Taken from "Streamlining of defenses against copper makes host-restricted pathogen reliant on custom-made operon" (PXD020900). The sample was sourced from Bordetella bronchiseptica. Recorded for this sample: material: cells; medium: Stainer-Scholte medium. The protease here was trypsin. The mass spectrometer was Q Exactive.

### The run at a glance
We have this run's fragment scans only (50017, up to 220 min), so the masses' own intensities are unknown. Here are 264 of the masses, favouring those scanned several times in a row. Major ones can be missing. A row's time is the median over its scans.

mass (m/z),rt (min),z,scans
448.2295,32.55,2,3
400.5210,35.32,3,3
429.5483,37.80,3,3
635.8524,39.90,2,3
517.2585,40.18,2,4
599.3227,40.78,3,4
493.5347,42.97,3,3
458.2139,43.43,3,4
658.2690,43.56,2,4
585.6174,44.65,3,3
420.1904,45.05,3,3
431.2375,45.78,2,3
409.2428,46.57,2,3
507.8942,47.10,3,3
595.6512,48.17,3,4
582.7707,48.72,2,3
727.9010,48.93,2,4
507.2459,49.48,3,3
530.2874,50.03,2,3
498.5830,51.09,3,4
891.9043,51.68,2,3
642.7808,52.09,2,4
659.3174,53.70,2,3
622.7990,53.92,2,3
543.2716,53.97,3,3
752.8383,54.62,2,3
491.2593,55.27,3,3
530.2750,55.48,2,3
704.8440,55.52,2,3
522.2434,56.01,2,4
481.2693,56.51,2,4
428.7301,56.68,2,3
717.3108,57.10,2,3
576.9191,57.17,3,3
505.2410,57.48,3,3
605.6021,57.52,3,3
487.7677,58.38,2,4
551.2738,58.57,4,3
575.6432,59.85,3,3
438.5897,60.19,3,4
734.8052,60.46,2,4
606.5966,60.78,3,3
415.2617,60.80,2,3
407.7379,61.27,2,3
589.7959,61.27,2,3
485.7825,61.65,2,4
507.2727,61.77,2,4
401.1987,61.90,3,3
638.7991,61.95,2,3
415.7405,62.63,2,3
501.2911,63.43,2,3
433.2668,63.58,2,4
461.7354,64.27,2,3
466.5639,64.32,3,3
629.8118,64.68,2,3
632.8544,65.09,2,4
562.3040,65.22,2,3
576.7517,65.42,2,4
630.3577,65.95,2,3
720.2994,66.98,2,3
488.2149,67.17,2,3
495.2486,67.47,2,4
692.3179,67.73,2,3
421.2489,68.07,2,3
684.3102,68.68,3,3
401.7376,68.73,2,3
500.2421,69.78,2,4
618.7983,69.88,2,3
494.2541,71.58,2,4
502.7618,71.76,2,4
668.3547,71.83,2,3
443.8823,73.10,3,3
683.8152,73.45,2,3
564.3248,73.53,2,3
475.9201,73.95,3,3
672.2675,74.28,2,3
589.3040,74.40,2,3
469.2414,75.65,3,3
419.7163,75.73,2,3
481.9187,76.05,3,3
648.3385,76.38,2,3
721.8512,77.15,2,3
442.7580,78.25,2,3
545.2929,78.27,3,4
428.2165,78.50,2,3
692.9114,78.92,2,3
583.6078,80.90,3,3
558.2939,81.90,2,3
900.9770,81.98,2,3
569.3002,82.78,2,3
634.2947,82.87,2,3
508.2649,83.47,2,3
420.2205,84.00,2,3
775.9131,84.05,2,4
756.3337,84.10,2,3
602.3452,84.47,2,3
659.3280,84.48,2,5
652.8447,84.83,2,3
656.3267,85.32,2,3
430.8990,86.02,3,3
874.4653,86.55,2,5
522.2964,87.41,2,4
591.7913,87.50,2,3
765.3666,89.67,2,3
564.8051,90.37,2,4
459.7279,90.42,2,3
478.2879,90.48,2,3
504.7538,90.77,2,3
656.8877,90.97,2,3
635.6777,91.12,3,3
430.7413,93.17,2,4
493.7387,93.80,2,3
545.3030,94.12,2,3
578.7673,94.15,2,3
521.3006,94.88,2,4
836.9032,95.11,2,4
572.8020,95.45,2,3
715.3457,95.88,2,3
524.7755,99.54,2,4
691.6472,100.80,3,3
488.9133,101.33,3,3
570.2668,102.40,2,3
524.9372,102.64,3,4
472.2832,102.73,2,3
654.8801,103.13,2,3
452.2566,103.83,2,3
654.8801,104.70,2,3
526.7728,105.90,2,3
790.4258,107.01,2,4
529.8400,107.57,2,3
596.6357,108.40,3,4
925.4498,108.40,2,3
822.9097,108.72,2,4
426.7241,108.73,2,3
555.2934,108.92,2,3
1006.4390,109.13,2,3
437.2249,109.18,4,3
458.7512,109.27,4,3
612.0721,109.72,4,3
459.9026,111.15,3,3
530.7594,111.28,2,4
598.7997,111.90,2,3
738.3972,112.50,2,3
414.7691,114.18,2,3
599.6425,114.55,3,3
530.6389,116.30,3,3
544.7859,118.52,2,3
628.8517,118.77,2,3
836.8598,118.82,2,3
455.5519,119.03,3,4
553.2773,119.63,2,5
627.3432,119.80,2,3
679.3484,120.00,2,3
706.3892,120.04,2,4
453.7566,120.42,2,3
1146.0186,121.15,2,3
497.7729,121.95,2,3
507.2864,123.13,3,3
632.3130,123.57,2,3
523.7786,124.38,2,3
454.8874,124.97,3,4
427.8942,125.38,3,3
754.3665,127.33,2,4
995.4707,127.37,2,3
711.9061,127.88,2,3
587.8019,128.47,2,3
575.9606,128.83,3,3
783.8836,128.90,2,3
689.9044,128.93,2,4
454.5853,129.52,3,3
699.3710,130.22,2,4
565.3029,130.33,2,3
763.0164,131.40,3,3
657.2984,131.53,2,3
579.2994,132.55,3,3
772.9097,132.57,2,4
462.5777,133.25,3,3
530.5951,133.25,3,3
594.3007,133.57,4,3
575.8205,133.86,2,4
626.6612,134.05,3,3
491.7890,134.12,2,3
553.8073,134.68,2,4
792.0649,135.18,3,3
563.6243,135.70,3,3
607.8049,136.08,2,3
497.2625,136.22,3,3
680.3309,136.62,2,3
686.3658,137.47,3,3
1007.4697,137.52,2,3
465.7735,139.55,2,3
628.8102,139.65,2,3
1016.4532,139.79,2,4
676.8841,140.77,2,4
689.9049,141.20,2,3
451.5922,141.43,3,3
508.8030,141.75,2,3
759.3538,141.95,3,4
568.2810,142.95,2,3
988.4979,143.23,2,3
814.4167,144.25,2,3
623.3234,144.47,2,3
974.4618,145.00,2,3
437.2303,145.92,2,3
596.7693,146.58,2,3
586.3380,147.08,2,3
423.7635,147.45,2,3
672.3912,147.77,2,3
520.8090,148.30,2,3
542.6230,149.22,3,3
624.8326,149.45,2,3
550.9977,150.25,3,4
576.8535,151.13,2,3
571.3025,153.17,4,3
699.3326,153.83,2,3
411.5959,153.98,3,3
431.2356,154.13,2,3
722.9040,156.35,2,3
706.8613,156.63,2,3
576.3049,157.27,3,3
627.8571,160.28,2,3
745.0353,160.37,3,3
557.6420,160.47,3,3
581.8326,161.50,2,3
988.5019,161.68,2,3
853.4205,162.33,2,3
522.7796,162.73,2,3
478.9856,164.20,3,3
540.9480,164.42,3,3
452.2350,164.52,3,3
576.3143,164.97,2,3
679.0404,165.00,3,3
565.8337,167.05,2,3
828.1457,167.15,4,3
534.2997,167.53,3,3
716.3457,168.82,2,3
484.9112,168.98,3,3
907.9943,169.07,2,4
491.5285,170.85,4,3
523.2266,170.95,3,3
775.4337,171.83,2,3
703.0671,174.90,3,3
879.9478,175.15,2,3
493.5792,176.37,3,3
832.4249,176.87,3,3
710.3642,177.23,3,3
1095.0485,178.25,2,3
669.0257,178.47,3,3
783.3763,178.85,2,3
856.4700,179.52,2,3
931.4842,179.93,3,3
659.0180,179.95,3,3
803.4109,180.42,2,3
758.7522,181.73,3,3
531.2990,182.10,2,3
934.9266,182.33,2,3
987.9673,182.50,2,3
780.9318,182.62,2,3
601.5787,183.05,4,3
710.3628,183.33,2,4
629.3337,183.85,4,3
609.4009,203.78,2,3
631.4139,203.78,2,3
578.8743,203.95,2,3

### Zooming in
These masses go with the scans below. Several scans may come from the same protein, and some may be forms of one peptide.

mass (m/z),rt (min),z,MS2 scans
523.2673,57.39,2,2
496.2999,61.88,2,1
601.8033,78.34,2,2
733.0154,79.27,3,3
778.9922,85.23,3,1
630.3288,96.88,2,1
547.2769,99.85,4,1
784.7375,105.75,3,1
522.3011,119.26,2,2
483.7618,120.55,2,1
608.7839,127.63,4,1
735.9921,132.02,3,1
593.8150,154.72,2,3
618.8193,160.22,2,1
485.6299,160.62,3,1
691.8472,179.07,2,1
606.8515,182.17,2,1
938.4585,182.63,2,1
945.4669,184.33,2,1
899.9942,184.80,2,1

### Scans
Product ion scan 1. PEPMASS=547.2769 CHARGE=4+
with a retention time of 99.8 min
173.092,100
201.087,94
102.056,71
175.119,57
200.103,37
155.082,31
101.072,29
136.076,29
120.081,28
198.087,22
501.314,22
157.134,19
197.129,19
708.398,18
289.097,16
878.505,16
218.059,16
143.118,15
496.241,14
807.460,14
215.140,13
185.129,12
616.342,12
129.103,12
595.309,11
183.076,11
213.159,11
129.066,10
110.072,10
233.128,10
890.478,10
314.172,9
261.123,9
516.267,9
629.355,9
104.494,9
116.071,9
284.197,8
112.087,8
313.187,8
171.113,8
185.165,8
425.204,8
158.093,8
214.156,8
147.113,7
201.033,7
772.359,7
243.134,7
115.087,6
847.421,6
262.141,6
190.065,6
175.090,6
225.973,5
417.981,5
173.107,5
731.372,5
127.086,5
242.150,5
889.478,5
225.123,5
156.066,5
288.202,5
Top candidate: AEIAQIESGERDRDDNVLR (90%)
Source protein: Glycine dehydrogenase (decarboxylating) (gcvP, Q7WP29)
Identified fragments:
- y1, 175.119
- y2, 288.202
- y4, 501.314
- y5, 616.342
- y6, 731.372
- b2, 201.087
- b3, 314.172
- y1-NH3, 158.093
- y13-NH3 2+, 772.359
- b2-H2O, 183.076
- b5-NH3, 496.241
- a2, 173.092
- IAQ internal, 313.187
- imm(Q), 101.072
- imm(E), 102.056
- imm(R-NH3), 112.087

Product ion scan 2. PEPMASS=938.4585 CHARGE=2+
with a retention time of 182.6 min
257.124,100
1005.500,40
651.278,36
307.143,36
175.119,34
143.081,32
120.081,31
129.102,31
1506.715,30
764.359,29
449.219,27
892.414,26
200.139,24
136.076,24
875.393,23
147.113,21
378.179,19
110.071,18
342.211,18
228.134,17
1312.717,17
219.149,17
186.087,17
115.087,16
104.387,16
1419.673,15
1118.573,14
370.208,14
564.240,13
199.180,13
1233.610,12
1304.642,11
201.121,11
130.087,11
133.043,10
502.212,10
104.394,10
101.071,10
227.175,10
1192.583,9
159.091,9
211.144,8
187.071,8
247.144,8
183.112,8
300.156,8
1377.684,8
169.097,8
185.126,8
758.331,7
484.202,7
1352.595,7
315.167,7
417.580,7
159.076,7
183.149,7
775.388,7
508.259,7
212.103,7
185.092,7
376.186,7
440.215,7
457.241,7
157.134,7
Top candidate: AANLSDADIIQLSDAAC[+57.0215]K (99%)
Source protein: Metalloprotease YggG (L490_2264, A0ABR4RFX7)
Identified fragments:
- y1, 147.113
- y2, 307.143
- y3, 378.179
- y4, 449.219
- y5, 564.240
- y6, 651.278
- y7, 764.359
- y8, 892.414
- y9, 1005.500
- y10, 1118.573
- y11, 1233.610
- y12, 1304.642
- y13, 1419.673
- y14, 1506.715
- b2, 143.081
- b3, 257.124
- b4, 370.208
- b5, 457.241
- b8, 758.331
- y1-H2O, 129.102
- y1-NH3, 130.087
- y8-NH3, 875.393
- b5-NH3, 440.215
- a2, 115.087
- a4, 342.211
- DA-CO internal, 159.076
- LS-H2O internal, 183.112
- AN internal, 186.087
- DA internal, 187.071
- II-CO internal, 199.180
- NL-CO internal, 200.139
- LS internal, 201.121
- II internal, 227.175
- NL internal, 228.134
- ADI internal, 300.156
- NLS internal, 315.167
- imm(Q), 101.071
- imm(C(cam)), 133.043

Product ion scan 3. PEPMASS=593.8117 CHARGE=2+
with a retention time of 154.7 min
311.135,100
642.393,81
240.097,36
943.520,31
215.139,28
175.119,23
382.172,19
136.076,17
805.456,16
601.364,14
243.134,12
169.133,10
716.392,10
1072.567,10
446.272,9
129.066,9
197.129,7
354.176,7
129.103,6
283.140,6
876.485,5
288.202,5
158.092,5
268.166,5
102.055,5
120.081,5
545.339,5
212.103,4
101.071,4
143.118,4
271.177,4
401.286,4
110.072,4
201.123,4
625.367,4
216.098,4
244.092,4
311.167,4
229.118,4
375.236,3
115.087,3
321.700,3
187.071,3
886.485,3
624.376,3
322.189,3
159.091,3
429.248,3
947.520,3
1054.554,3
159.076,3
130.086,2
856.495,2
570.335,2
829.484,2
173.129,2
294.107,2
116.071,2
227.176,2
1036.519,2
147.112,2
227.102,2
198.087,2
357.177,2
Top candidate: [-17.0265]-QQAAYPVASLR (99%)
Source protein: Glycine dehydrogenase (decarboxylating) (gcvP, Q7WP29)
Identified fragments:
- y1, 175.119
- y2, 288.202
- y3, 375.236
- y4, 446.272
- y5, 545.339
- y6, 642.393
- y6 2+, 321.700
- y7, 805.456
- y8, 876.485
- b2, 240.097
- b3, 311.135
- b4, 382.172
- y1-NH3, 158.092
- y2-NH3, 271.177
- y4-NH3, 429.248
- y6-H2O, 624.376
- y6-NH3, 625.367
- b3-NH3, 294.107
- a2, 212.103
- a3, 283.140
- a4, 354.176
- AS internal, 159.076
- PV-CO internal, 169.133
- SL-CO internal, 173.129
- PV internal, 197.129
- SL internal, 201.123
- PVA internal, 268.166
- imm(Q), 101.071
- imm(Y), 136.076
Probable co-eluting peptide: IEGGLDAELLR, 2+, precursor 593.33. Ions: b2 243.134, b4 357.177, y3 401.286, y5 601.364, y6 716.392, y9 943.520, y10 1072.567

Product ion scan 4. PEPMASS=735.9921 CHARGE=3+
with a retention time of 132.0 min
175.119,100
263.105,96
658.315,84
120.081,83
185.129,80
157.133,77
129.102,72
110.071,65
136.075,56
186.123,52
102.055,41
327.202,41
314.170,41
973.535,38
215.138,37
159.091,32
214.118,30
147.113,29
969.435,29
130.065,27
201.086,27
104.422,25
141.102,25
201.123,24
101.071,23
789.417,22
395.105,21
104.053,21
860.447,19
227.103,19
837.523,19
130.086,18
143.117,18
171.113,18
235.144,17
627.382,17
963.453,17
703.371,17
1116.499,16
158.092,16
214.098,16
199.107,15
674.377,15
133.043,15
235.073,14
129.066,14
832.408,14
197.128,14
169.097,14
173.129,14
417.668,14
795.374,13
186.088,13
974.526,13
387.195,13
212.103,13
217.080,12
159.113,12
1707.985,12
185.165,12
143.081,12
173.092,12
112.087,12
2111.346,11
Top candidate: LAELDGGESSMFSSHPSSPDR (90%)
Source protein: Metalloprotease YggG (L490_2264, A0ABR4RFX7)
Identified fragments:
- y1, 175.119
- y3, 387.195
- y6, 658.315
- y7, 795.374
- y9, 969.435
- y10, 1116.499
- b2, 185.129
- b3, 314.170
- y1-NH3, 158.092
- a2, 157.133
- imm(E), 102.055
- imm(M), 104.053
- imm(H), 110.071
- imm(R-NH3), 112.087
- imm(F), 120.081

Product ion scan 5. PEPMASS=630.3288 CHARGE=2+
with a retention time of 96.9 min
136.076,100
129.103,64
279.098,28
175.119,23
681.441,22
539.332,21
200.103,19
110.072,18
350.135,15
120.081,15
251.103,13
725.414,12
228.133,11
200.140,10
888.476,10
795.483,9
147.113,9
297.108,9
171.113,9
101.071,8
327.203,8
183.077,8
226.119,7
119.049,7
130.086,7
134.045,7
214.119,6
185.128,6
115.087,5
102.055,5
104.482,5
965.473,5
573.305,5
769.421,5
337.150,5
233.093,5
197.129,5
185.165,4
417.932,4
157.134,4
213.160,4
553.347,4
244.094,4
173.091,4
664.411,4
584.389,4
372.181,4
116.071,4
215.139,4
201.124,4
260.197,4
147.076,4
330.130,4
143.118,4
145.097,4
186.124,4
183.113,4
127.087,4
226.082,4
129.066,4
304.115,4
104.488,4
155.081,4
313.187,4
Top candidate: ENKYWPPVAR (98%)
Source protein: Glycine dehydrogenase (decarboxylating) (gcvP, Q7WP29)
Identified fragments:
- y1, 175.119
- y5, 539.332
- y6, 725.414
- y7, 888.476
- b2, 244.094
- b2-H2O, 226.082
- a1, 102.055
- imm(Y), 136.076
Probable co-eluting peptide: YDALNPPALRK, 2+, precursor 629.35. Ions: y1 147.113, b2 279.098, b3 350.135, y5 584.389, y6 681.441, y7 795.483

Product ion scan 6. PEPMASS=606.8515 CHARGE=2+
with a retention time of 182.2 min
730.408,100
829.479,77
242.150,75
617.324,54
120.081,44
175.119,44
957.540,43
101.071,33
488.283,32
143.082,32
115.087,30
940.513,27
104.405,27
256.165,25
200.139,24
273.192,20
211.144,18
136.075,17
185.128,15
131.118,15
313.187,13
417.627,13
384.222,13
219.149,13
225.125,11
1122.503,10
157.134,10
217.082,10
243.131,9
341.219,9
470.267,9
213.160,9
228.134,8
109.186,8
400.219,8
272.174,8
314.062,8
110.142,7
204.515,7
Top candidate: AALQVIEALER (99%)
Source protein: Pyridoxine/pyridoxal/pyridoxamine kinase (pdxK, Q7WII1)
Identified fragments:
- y1, 175.119
- y4, 488.283
- y5, 617.324
- y6, 730.408
- y7, 829.479
- y8, 957.540
- b2, 143.082
- b3, 256.165
- b4, 384.222
- y3-NH3, 400.219
- y4-H2O, 470.267
- y8-NH3, 940.513
- a2, 115.087
- AL-CO internal, 157.134
- AL internal, 185.128
- QV-CO internal, 200.139
- VI internal, 213.160
- IE-H2O internal, 225.125
- QV internal, 228.134
- LQ internal, 242.150
- IE internal, 243.131
- ALQ internal, 313.187
- LQV internal, 341.219
- imm(Q), 101.071

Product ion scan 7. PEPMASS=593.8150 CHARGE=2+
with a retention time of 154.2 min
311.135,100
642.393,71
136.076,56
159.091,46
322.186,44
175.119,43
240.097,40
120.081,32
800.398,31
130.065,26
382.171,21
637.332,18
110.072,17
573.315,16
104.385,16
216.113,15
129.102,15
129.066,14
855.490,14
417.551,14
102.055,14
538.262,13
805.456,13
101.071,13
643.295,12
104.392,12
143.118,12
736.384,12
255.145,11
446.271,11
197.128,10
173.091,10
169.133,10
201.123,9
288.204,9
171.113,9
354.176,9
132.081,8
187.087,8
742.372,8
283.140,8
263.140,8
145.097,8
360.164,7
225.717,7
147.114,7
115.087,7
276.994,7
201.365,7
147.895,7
The same precursor as scan 3. Recurring here: scan 3's b2, b3, b4, y1, y2, y4, y6 and y7.
Top candidate: [-17.0265]-QQAAYPVASLR (99%)
Source protein: Glycine dehydrogenase (decarboxylating) (gcvP, Q7WP29)
Identified fragments:
- y1, 175.119
- y2, 288.204
- y4, 446.271
- y6, 642.393
- y7, 805.456
- b2, 240.097
- b3, 311.135
- b4, 382.171
- a3, 283.140
- a4, 354.176
- imm(Q), 101.071
- imm(Y), 136.076

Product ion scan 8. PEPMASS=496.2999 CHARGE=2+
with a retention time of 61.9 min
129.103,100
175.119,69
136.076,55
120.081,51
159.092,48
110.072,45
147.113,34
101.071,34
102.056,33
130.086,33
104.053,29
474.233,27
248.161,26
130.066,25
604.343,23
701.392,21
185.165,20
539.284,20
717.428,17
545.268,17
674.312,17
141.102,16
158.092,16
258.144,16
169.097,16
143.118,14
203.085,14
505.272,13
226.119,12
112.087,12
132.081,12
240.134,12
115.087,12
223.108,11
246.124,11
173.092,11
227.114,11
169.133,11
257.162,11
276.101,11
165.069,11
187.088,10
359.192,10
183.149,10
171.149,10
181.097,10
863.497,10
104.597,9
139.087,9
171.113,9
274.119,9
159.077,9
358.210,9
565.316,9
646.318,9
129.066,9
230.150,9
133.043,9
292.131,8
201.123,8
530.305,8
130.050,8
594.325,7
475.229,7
Top candidate: KGLVTAFQK (99%)
Source protein: Metalloprotease YggG (L490_2264, A0ABR4RFX7)
Identified fragments:
- y1, 147.113
- y5, 594.325
- y8, 863.497
- b7, 717.428
- y1-H2O, 129.103
- y1-NH3, 130.086
- y2-H2O, 257.162
- y2-NH3, 258.144
- b2-NH3, 169.097
- imm(Q), 101.071
- imm(F), 120.081

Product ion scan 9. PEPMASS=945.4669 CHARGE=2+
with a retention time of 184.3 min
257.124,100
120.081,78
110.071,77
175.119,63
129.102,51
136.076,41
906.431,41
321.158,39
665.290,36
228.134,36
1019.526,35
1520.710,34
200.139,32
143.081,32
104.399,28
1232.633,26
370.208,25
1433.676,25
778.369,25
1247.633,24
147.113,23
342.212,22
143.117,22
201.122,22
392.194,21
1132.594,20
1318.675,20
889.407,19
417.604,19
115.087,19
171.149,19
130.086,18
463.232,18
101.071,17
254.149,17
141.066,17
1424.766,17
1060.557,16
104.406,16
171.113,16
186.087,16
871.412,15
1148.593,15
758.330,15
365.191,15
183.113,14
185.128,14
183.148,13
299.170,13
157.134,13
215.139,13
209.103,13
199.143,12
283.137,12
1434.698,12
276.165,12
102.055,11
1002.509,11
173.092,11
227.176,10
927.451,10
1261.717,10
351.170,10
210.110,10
Compared with scan 2, the neutral mass is about 14.02 Da heavier. Recurring here: scan 2's b2, b3, b4, b8 and y1. Shifted by that mass: scan 2's y2 to 321.158, y3 to 392.194, y4 to 463.232, y6 to 665.290, y7 to 778.369.
Top candidate: AANLSDADIIQLSDAAC[+71.0371]K (90%)
Source protein: Metalloprotease YggG (L490_2264, A0ABR4RFX7)
Identified fragments:
- y1, 147.113
- y2, 321.158
- y3, 392.194
- y4, 463.232
- y6, 665.290
- y7, 778.369
- y8, 906.431
- y9, 1019.526
- y10, 1132.594
- y11, 1247.633
- y12, 1318.675
- y13, 1433.676
- y14, 1520.710
- b2, 143.081
- b3, 257.124
- b4, 370.208
- b8, 758.330
- b9, 871.412
- y1-H2O, 129.102
- y1-NH3, 130.086
- y8-NH3, 889.407
- a2, 115.087
- a4, 342.212
- LS-H2O internal, 183.113
- AN internal, 186.087
- NL-CO internal, 200.139
- LS internal, 201.122
- II internal, 227.176
- NL internal, 228.134
- ANL internal, 299.170
- imm(Q), 101.071

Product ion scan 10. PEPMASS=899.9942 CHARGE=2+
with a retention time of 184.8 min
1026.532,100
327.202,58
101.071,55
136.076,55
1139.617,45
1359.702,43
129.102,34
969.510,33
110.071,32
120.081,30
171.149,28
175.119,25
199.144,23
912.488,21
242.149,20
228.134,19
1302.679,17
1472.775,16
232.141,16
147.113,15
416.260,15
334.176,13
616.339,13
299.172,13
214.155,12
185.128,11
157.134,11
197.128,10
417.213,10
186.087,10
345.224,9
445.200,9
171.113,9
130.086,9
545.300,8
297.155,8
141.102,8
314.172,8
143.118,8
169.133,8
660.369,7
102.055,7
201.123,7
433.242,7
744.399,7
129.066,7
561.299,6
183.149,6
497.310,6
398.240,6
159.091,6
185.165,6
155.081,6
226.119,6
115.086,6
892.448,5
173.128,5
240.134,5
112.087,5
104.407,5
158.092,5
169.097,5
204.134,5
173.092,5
Top candidate: VVQLGYLGGPAQAEALGR (99%)
Source protein: Pyridoxine/pyridoxal/pyridoxamine kinase (pdxK, Q7WII1)
Identified fragments:
- y1, 175.119
- y2, 232.141
- y3, 345.224
- y4, 416.260
- y5, 545.300
- y6, 616.339
- y7, 744.399
- y9, 912.488
- y10, 969.510
- y11, 1026.532
- y12, 1139.617
- y13, 1302.679
- y14, 1359.702
- y15, 1472.775
- b2, 199.144
- b3, 327.202
- b5, 497.310
- b6, 660.369
- y1-NH3, 158.092
- a2, 171.149
- PA-CO internal, 141.102
- LG-CO internal, 143.118
- GP internal, 155.081
- AL-CO internal, 157.134
- PA internal, 169.097
- LG internal, 171.113
- AL internal, 185.128
- QL-CO internal, 214.155
- GPA internal, 226.119
- VQ internal, 228.134
- QL internal, 242.149
- PAQ internal, 297.155
- QLG internal, 299.172
- EAL internal, 314.172
- LGY internal, 334.176
- VQLG internal, 398.240
- imm(Q), 101.071
- imm(E), 102.055
- imm(R-NH3), 112.087
- imm(Y), 136.076

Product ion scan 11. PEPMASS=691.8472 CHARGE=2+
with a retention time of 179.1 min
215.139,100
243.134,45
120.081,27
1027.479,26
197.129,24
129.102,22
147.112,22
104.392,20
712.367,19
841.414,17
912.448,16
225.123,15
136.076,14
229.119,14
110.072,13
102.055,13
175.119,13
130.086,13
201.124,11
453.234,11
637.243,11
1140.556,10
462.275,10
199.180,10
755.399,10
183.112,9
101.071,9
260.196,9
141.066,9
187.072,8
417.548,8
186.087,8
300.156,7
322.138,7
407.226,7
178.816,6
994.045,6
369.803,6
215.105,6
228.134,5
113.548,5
Top candidate: ELLDAESYAMIK (99%)
Source protein: Magnesium and cobalt efflux protein CorC (L490_1123, A0ABR4R7Y1)
Identified fragments:
- y1, 147.112
- y2, 260.196
- y4, 462.275
- y6, 712.367
- y7, 841.414
- y8, 912.448
- y9, 1027.479
- y10, 1140.556
- b2, 243.134
- y1-H2O, 129.102
- y1-NH3, 130.086
- b2-H2O, 225.123
- b4-H2O, 453.234
- a1, 102.055
- a2, 215.139
- DA internal, 187.072
- LD-CO internal, 201.124
- LD internal, 229.119
- LDA internal, 300.156
- SYA internal, 322.138
- imm(Y), 136.076

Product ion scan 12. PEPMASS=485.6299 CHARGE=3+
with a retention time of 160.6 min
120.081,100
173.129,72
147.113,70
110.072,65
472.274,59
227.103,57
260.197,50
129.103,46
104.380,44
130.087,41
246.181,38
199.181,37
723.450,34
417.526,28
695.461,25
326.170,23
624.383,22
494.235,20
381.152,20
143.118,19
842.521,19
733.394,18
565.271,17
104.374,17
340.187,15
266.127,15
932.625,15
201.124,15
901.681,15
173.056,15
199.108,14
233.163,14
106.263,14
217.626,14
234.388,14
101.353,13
Top candidate: SLVRPAVFIPEVK (99%)
Source protein: Magnesium and cobalt efflux protein CorC (L490_1123, A0ABR4R7Y1)
Identified fragments:
- y1, 147.113
- y2, 246.181
- y4, 472.274
- b2, 201.124
- b6, 624.383
- b7, 723.450
- y1-H2O, 129.103
- y1-NH3, 130.087
- a2, 173.129
- PE-CO internal, 199.108
- PE internal, 227.103
- PEV internal, 326.170
- IPE internal, 340.187
- imm(F), 120.081

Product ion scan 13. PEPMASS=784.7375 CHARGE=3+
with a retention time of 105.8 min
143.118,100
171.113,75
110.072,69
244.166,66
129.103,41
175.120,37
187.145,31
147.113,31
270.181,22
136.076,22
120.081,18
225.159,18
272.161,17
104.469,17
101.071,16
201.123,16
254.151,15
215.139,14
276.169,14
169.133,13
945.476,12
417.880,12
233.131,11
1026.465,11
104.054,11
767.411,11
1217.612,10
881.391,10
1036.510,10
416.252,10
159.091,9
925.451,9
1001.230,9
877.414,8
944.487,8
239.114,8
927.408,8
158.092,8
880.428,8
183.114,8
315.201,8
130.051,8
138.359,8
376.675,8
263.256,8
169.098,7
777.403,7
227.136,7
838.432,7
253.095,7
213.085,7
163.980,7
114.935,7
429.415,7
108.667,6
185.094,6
Top candidate: VAVVTHDDAQVLEHAHVDTAPK (90%)
Source protein: Pyridoxine/pyridoxal/pyridoxamine kinase (pdxK, Q7WII1)
Identified fragments:
- y1, 147.113
- y2, 244.166
- y3, 315.201
- y4, 416.252
- y7, 767.411
- y8, 838.432
- y11, 1217.612
- b2, 171.113
- b3, 270.181
- b10, 1036.510
- y1-H2O, 129.103
- y2-NH3, 227.136
- a2, 143.118
- AP internal, 169.098
- VT-H2O internal, 183.114
- VT internal, 201.123
- TH internal, 239.114
- HD internal, 253.095
- imm(Q), 101.071
- imm(H), 110.072

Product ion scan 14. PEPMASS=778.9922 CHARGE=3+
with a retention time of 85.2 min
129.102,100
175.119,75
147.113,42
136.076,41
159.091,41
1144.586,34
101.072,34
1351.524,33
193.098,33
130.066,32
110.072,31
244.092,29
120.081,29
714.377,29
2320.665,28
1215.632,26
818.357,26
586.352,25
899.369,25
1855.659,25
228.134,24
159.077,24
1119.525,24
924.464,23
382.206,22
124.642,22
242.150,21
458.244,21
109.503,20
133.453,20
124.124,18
Top candidate: no peptide assigned

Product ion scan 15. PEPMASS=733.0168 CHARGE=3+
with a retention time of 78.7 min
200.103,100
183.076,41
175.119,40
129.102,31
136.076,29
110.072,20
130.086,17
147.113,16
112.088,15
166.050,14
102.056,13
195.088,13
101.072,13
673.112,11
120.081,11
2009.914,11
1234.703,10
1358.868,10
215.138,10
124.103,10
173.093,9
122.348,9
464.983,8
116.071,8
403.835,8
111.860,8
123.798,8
Top candidate: unassigned

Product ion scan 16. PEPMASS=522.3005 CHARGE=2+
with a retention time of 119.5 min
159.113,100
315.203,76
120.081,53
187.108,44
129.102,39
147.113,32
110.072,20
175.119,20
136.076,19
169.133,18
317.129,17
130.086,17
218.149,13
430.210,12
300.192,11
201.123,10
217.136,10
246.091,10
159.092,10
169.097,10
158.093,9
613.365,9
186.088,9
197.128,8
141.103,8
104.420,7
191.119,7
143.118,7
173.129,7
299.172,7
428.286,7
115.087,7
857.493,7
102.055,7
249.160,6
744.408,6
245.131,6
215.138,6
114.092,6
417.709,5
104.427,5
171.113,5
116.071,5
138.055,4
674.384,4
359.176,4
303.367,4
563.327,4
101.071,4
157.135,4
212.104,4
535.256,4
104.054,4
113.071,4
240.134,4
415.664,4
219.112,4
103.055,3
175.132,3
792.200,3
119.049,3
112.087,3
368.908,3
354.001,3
Top candidate: none found

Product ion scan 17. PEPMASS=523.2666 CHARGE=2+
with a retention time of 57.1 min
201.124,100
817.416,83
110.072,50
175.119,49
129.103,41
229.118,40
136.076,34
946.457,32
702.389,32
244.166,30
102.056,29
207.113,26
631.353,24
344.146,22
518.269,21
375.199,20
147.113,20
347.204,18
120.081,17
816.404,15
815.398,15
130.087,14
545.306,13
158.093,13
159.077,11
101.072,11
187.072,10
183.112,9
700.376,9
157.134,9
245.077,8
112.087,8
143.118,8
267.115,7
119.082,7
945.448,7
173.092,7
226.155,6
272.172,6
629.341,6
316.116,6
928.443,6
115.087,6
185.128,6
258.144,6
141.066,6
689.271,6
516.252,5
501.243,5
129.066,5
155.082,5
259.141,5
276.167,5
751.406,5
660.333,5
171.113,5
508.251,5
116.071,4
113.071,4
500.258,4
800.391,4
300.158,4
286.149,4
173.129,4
Top candidate: [+27.9949]-TVADIM[+15.9949]VPR (50%)
Source protein: Magnesium and cobalt efflux protein CorC (L490_1123, A0ABR4R7Y1), if the peptide is right
Identified fragments:
- y1, 175.119
- y2, 272.172
- y4, 518.269
- y5, 631.353
- y7, 817.416
- b2, 229.118
- b3, 300.158
- y1-NH3, 158.093
- y4-NH3, 501.243
- y7-NH3, 800.391
- a1, 102.056
- a2, 201.124
- imm(R-NH3), 112.087

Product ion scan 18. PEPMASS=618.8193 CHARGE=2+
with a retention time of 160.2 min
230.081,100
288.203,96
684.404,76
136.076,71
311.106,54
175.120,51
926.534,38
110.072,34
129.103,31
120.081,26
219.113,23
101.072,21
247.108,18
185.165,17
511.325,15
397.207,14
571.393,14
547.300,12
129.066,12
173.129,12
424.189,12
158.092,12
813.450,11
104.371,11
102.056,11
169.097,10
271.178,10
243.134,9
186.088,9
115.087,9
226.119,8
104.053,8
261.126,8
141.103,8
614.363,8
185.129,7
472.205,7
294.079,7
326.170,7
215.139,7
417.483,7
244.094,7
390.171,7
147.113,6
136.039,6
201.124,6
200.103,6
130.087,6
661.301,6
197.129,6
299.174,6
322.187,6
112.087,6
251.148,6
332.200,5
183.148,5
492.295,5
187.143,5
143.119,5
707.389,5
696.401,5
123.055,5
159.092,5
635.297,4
Top candidate: YM[+15.9949]LEPALDIR (99%)
Source protein: Magnesium and cobalt efflux protein CorC (L490_1123, A0ABR4R7Y1)
Identified fragments:
- y1, 175.120
- y2, 288.203
- y6, 684.404
- y7, 813.450
- y8, 926.534
- b2, 311.106
- b3, 424.189
- y1-NH3, 158.092
- y2-NH3, 271.178
- b2-CH4SO, 247.108
- PA-CO internal, 141.103
- PA internal, 169.097
- AL internal, 185.129
- LE-CO internal, 215.139
- LE internal, 243.134
- M[+15.9949]L internal, 261.126
- M[+15.9949]LE internal, 390.171
- PALD internal, 397.207
- imm(E), 102.056
- imm(M), 104.053
- imm(R-NH3), 112.087
- imm(Y), 136.076

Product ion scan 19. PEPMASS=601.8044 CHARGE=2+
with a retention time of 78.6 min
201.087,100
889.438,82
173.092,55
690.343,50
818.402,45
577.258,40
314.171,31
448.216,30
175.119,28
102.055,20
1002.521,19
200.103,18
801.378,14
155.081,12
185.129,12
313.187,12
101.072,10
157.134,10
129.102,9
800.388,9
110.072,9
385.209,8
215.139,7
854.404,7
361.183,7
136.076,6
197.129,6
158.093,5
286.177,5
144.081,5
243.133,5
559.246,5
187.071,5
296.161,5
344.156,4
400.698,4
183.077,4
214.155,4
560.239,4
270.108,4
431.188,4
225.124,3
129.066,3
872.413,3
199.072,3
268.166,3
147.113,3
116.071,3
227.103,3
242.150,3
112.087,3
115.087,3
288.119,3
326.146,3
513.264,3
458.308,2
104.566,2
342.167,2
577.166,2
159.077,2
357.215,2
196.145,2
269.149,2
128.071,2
Relative to scan 1, this peptide measures about 983.48 Da lighter. Recurring here: scan 1's b2, b3 and y1.
Top candidate: AEIAQIESGER (99%)
Source protein: Glycine dehydrogenase (decarboxylating) (gcvP, Q7WP29)
Identified fragments:
- y1, 175.119
- y3, 361.183
- y4, 448.216
- y5, 577.258
- y6, 690.343
- y7, 818.402
- y8, 889.438
- y9, 1002.521
- b2, 201.087
- b3, 314.171
- b4, 385.209
- b5, 513.264
- y1-NH3, 158.093
- y3-NH3, 344.156
- y4-NH3, 431.188
- y5-H2O, 559.246
- y7-H2O, 800.388
- y7-NH3, 801.378
- y7-H2O 2+, 400.698
- y8-NH3, 872.413
- b2-H2O, 183.077
- b3-H2O, 296.161
- a2, 173.092
- a3, 286.177
- a4, 357.215
- IA-CO internal, 157.134
- GE-CO internal, 159.077
- IA internal, 185.129
- GE internal, 187.071
- AQ internal, 200.103
- QI-CO internal, 214.155
- EI-CO internal, 215.139
- EI-H2O internal, 225.124
- QI internal, 242.150
- EI internal, 243.133
- IAQ internal, 313.187
- imm(Q), 101.072
- imm(E), 102.055
- imm(R-NH3), 112.087

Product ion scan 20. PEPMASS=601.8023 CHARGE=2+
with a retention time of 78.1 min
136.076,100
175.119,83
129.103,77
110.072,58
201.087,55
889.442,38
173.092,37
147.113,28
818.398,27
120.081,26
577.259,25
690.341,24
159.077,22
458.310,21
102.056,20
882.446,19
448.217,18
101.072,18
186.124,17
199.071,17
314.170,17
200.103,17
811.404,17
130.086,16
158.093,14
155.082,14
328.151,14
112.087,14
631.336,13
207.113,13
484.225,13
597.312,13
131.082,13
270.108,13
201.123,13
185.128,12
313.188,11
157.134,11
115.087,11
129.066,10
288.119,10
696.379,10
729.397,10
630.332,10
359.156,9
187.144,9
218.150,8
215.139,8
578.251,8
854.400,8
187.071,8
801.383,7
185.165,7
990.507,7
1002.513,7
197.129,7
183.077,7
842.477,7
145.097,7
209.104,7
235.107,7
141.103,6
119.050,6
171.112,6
The same precursor as scan 19. Recurring here: that scan's b3, y1, y4, y5, y6, y7, y8 and y9.
Top candidate: AEIAQIESGER (99%)
Source protein: Glycine dehydrogenase (decarboxylating) (gcvP, Q7WP29)
Identified fragments:
- y1, 175.119
- y4, 448.217
- y5, 577.259
- y6, 690.341
- y7, 818.398
- y8, 889.442
- y9, 1002.513
- b2, 201.087
- b3, 314.170
- y1-NH3, 158.093
- y7-NH3, 801.383
- b2-H2O, 183.077
- a2, 173.092
- IAQ internal, 313.188
- imm(Q), 101.072
- imm(E), 102.056
- imm(R-NH3), 112.087

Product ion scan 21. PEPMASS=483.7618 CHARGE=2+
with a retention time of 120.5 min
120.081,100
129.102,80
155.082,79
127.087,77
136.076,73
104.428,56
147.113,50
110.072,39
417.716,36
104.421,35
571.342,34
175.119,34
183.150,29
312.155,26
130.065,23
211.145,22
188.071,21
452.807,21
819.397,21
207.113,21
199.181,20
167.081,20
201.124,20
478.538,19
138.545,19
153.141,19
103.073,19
Top candidate: unassigned

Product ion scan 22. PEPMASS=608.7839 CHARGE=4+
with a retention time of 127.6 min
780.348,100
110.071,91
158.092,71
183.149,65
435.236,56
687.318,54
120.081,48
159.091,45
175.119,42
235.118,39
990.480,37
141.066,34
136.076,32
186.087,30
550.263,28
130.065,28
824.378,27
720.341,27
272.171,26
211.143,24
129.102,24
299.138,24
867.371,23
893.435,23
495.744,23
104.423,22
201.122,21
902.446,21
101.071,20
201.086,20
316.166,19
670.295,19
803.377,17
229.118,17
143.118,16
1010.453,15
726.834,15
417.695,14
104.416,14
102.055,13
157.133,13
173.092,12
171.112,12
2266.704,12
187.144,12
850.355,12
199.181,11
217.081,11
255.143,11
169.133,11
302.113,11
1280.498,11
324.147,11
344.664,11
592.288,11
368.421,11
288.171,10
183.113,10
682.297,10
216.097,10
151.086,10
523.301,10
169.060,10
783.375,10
Top candidate: NAPHTAQM[+15.9949]LLAEEWHHDYPR (99%)
Source protein: Glycine dehydrogenase (decarboxylating) (gcvP, Q7WP29)
Identified fragments:
- y1, 175.119
- y2, 272.171
- y3, 435.236
- y4, 550.263
- y5, 687.318
- y6, 824.378
- y7, 1010.453
- y10 2+, 670.295
- y11 2+, 726.834
- y12 2+, 783.375
- b2, 186.087
- b6, 592.288
- b7, 720.341
- b8, 867.371
- b2-NH3, 169.060
- b8-CH4SO, 803.377
- b8-NH3, 850.355
- a2, 158.092
- a3, 255.143
- TA internal, 173.092
- AE internal, 201.086
- PH internal, 235.118
- WH internal, 324.147
- PHTAQM[+15.9949] internal, 682.297
- imm(Q), 101.071
- imm(E), 102.055
- imm(H), 110.071
- imm(Y), 136.076
- imm(W), 159.091

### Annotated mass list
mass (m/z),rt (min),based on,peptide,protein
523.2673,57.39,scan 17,[+27.9949]-TVADIM[+15.9949]VPR (uncertain),"Magnesium and cobalt efflux protein CorC (A0ABR4R7Y1), if the peptide is right"
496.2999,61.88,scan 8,KGLVTAFQK,Metalloprotease YggG (A0ABR4RFX7)
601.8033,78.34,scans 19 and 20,AEIAQIESGER,gcvP
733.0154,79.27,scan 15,no label,-
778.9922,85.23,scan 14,no label,-
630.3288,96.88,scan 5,ENKYWPPVAR,gcvP
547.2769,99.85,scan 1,AEIAQIESGERDRDDNVLR,gcvP
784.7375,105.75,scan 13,VAVVTHDDAQVLEHAHVDTAPK,pdxK
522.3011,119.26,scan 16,no label,-
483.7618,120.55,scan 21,no label,-
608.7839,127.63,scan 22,NAPHTAQM[+15.9949]LLAEEWHHDYPR,gcvP
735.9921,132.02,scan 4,LAELDGGESSMFSSHPSSPDR,Metalloprotease YggG (A0ABR4RFX7)
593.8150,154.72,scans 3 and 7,[-17.0265]-QQAAYPVASLR,gcvP
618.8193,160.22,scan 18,YM[+15.9949]LEPALDIR,Magnesium and cobalt efflux protein CorC (A0ABR4R7Y1)
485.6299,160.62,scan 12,SLVRPAVFIPEVK,Magnesium and cobalt efflux protein CorC (A0ABR4R7Y1)
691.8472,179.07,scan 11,ELLDAESYAMIK,Magnesium and cobalt efflux protein CorC (A0ABR4R7Y1)
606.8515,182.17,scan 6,AALQVIEALER,pdxK
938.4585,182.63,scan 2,AANLSDADIIQLSDAAC[+57.0215]K,Metalloprotease YggG (A0ABR4RFX7)
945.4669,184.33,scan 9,AANLSDADIIQLSDAAC[+71.0371]K,Metalloprotease YggG (A0ABR4RFX7)
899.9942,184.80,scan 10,VVQLGYLGGPAQAEALGR,pdxK

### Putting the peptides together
- Scans 1, 3, 5, 7, 19, 20 and 22: 5 peptides of Glycine dehydrogenase (decarboxylating) (gcvP, Q7WP29). These scans cover residues 874-933 of its 954 residues.
- Scans 2, 4, 8 and 9: 3 peptides of Metalloprotease YggG (L490_2264, A0ABR4RFX7). These scans cover residues 42-59 and 215-244 of its 256 residues.
- Scans 6, 10 and 13: 3 peptides of Pyridoxine/pyridoxal/pyridoxamine kinase (pdxK, Q7WII1). These scans cover residues 91-108, 209-230 and 257-267 of its 283 residues.
- Scans 11, 12 and 18: 3 peptides of Magnesium and cobalt efflux protein CorC (L490_1123, A0ABR4R7Y1). These scans cover residues 57-68 and 134-156 of its 300 residues. Scan 17 may belong here too.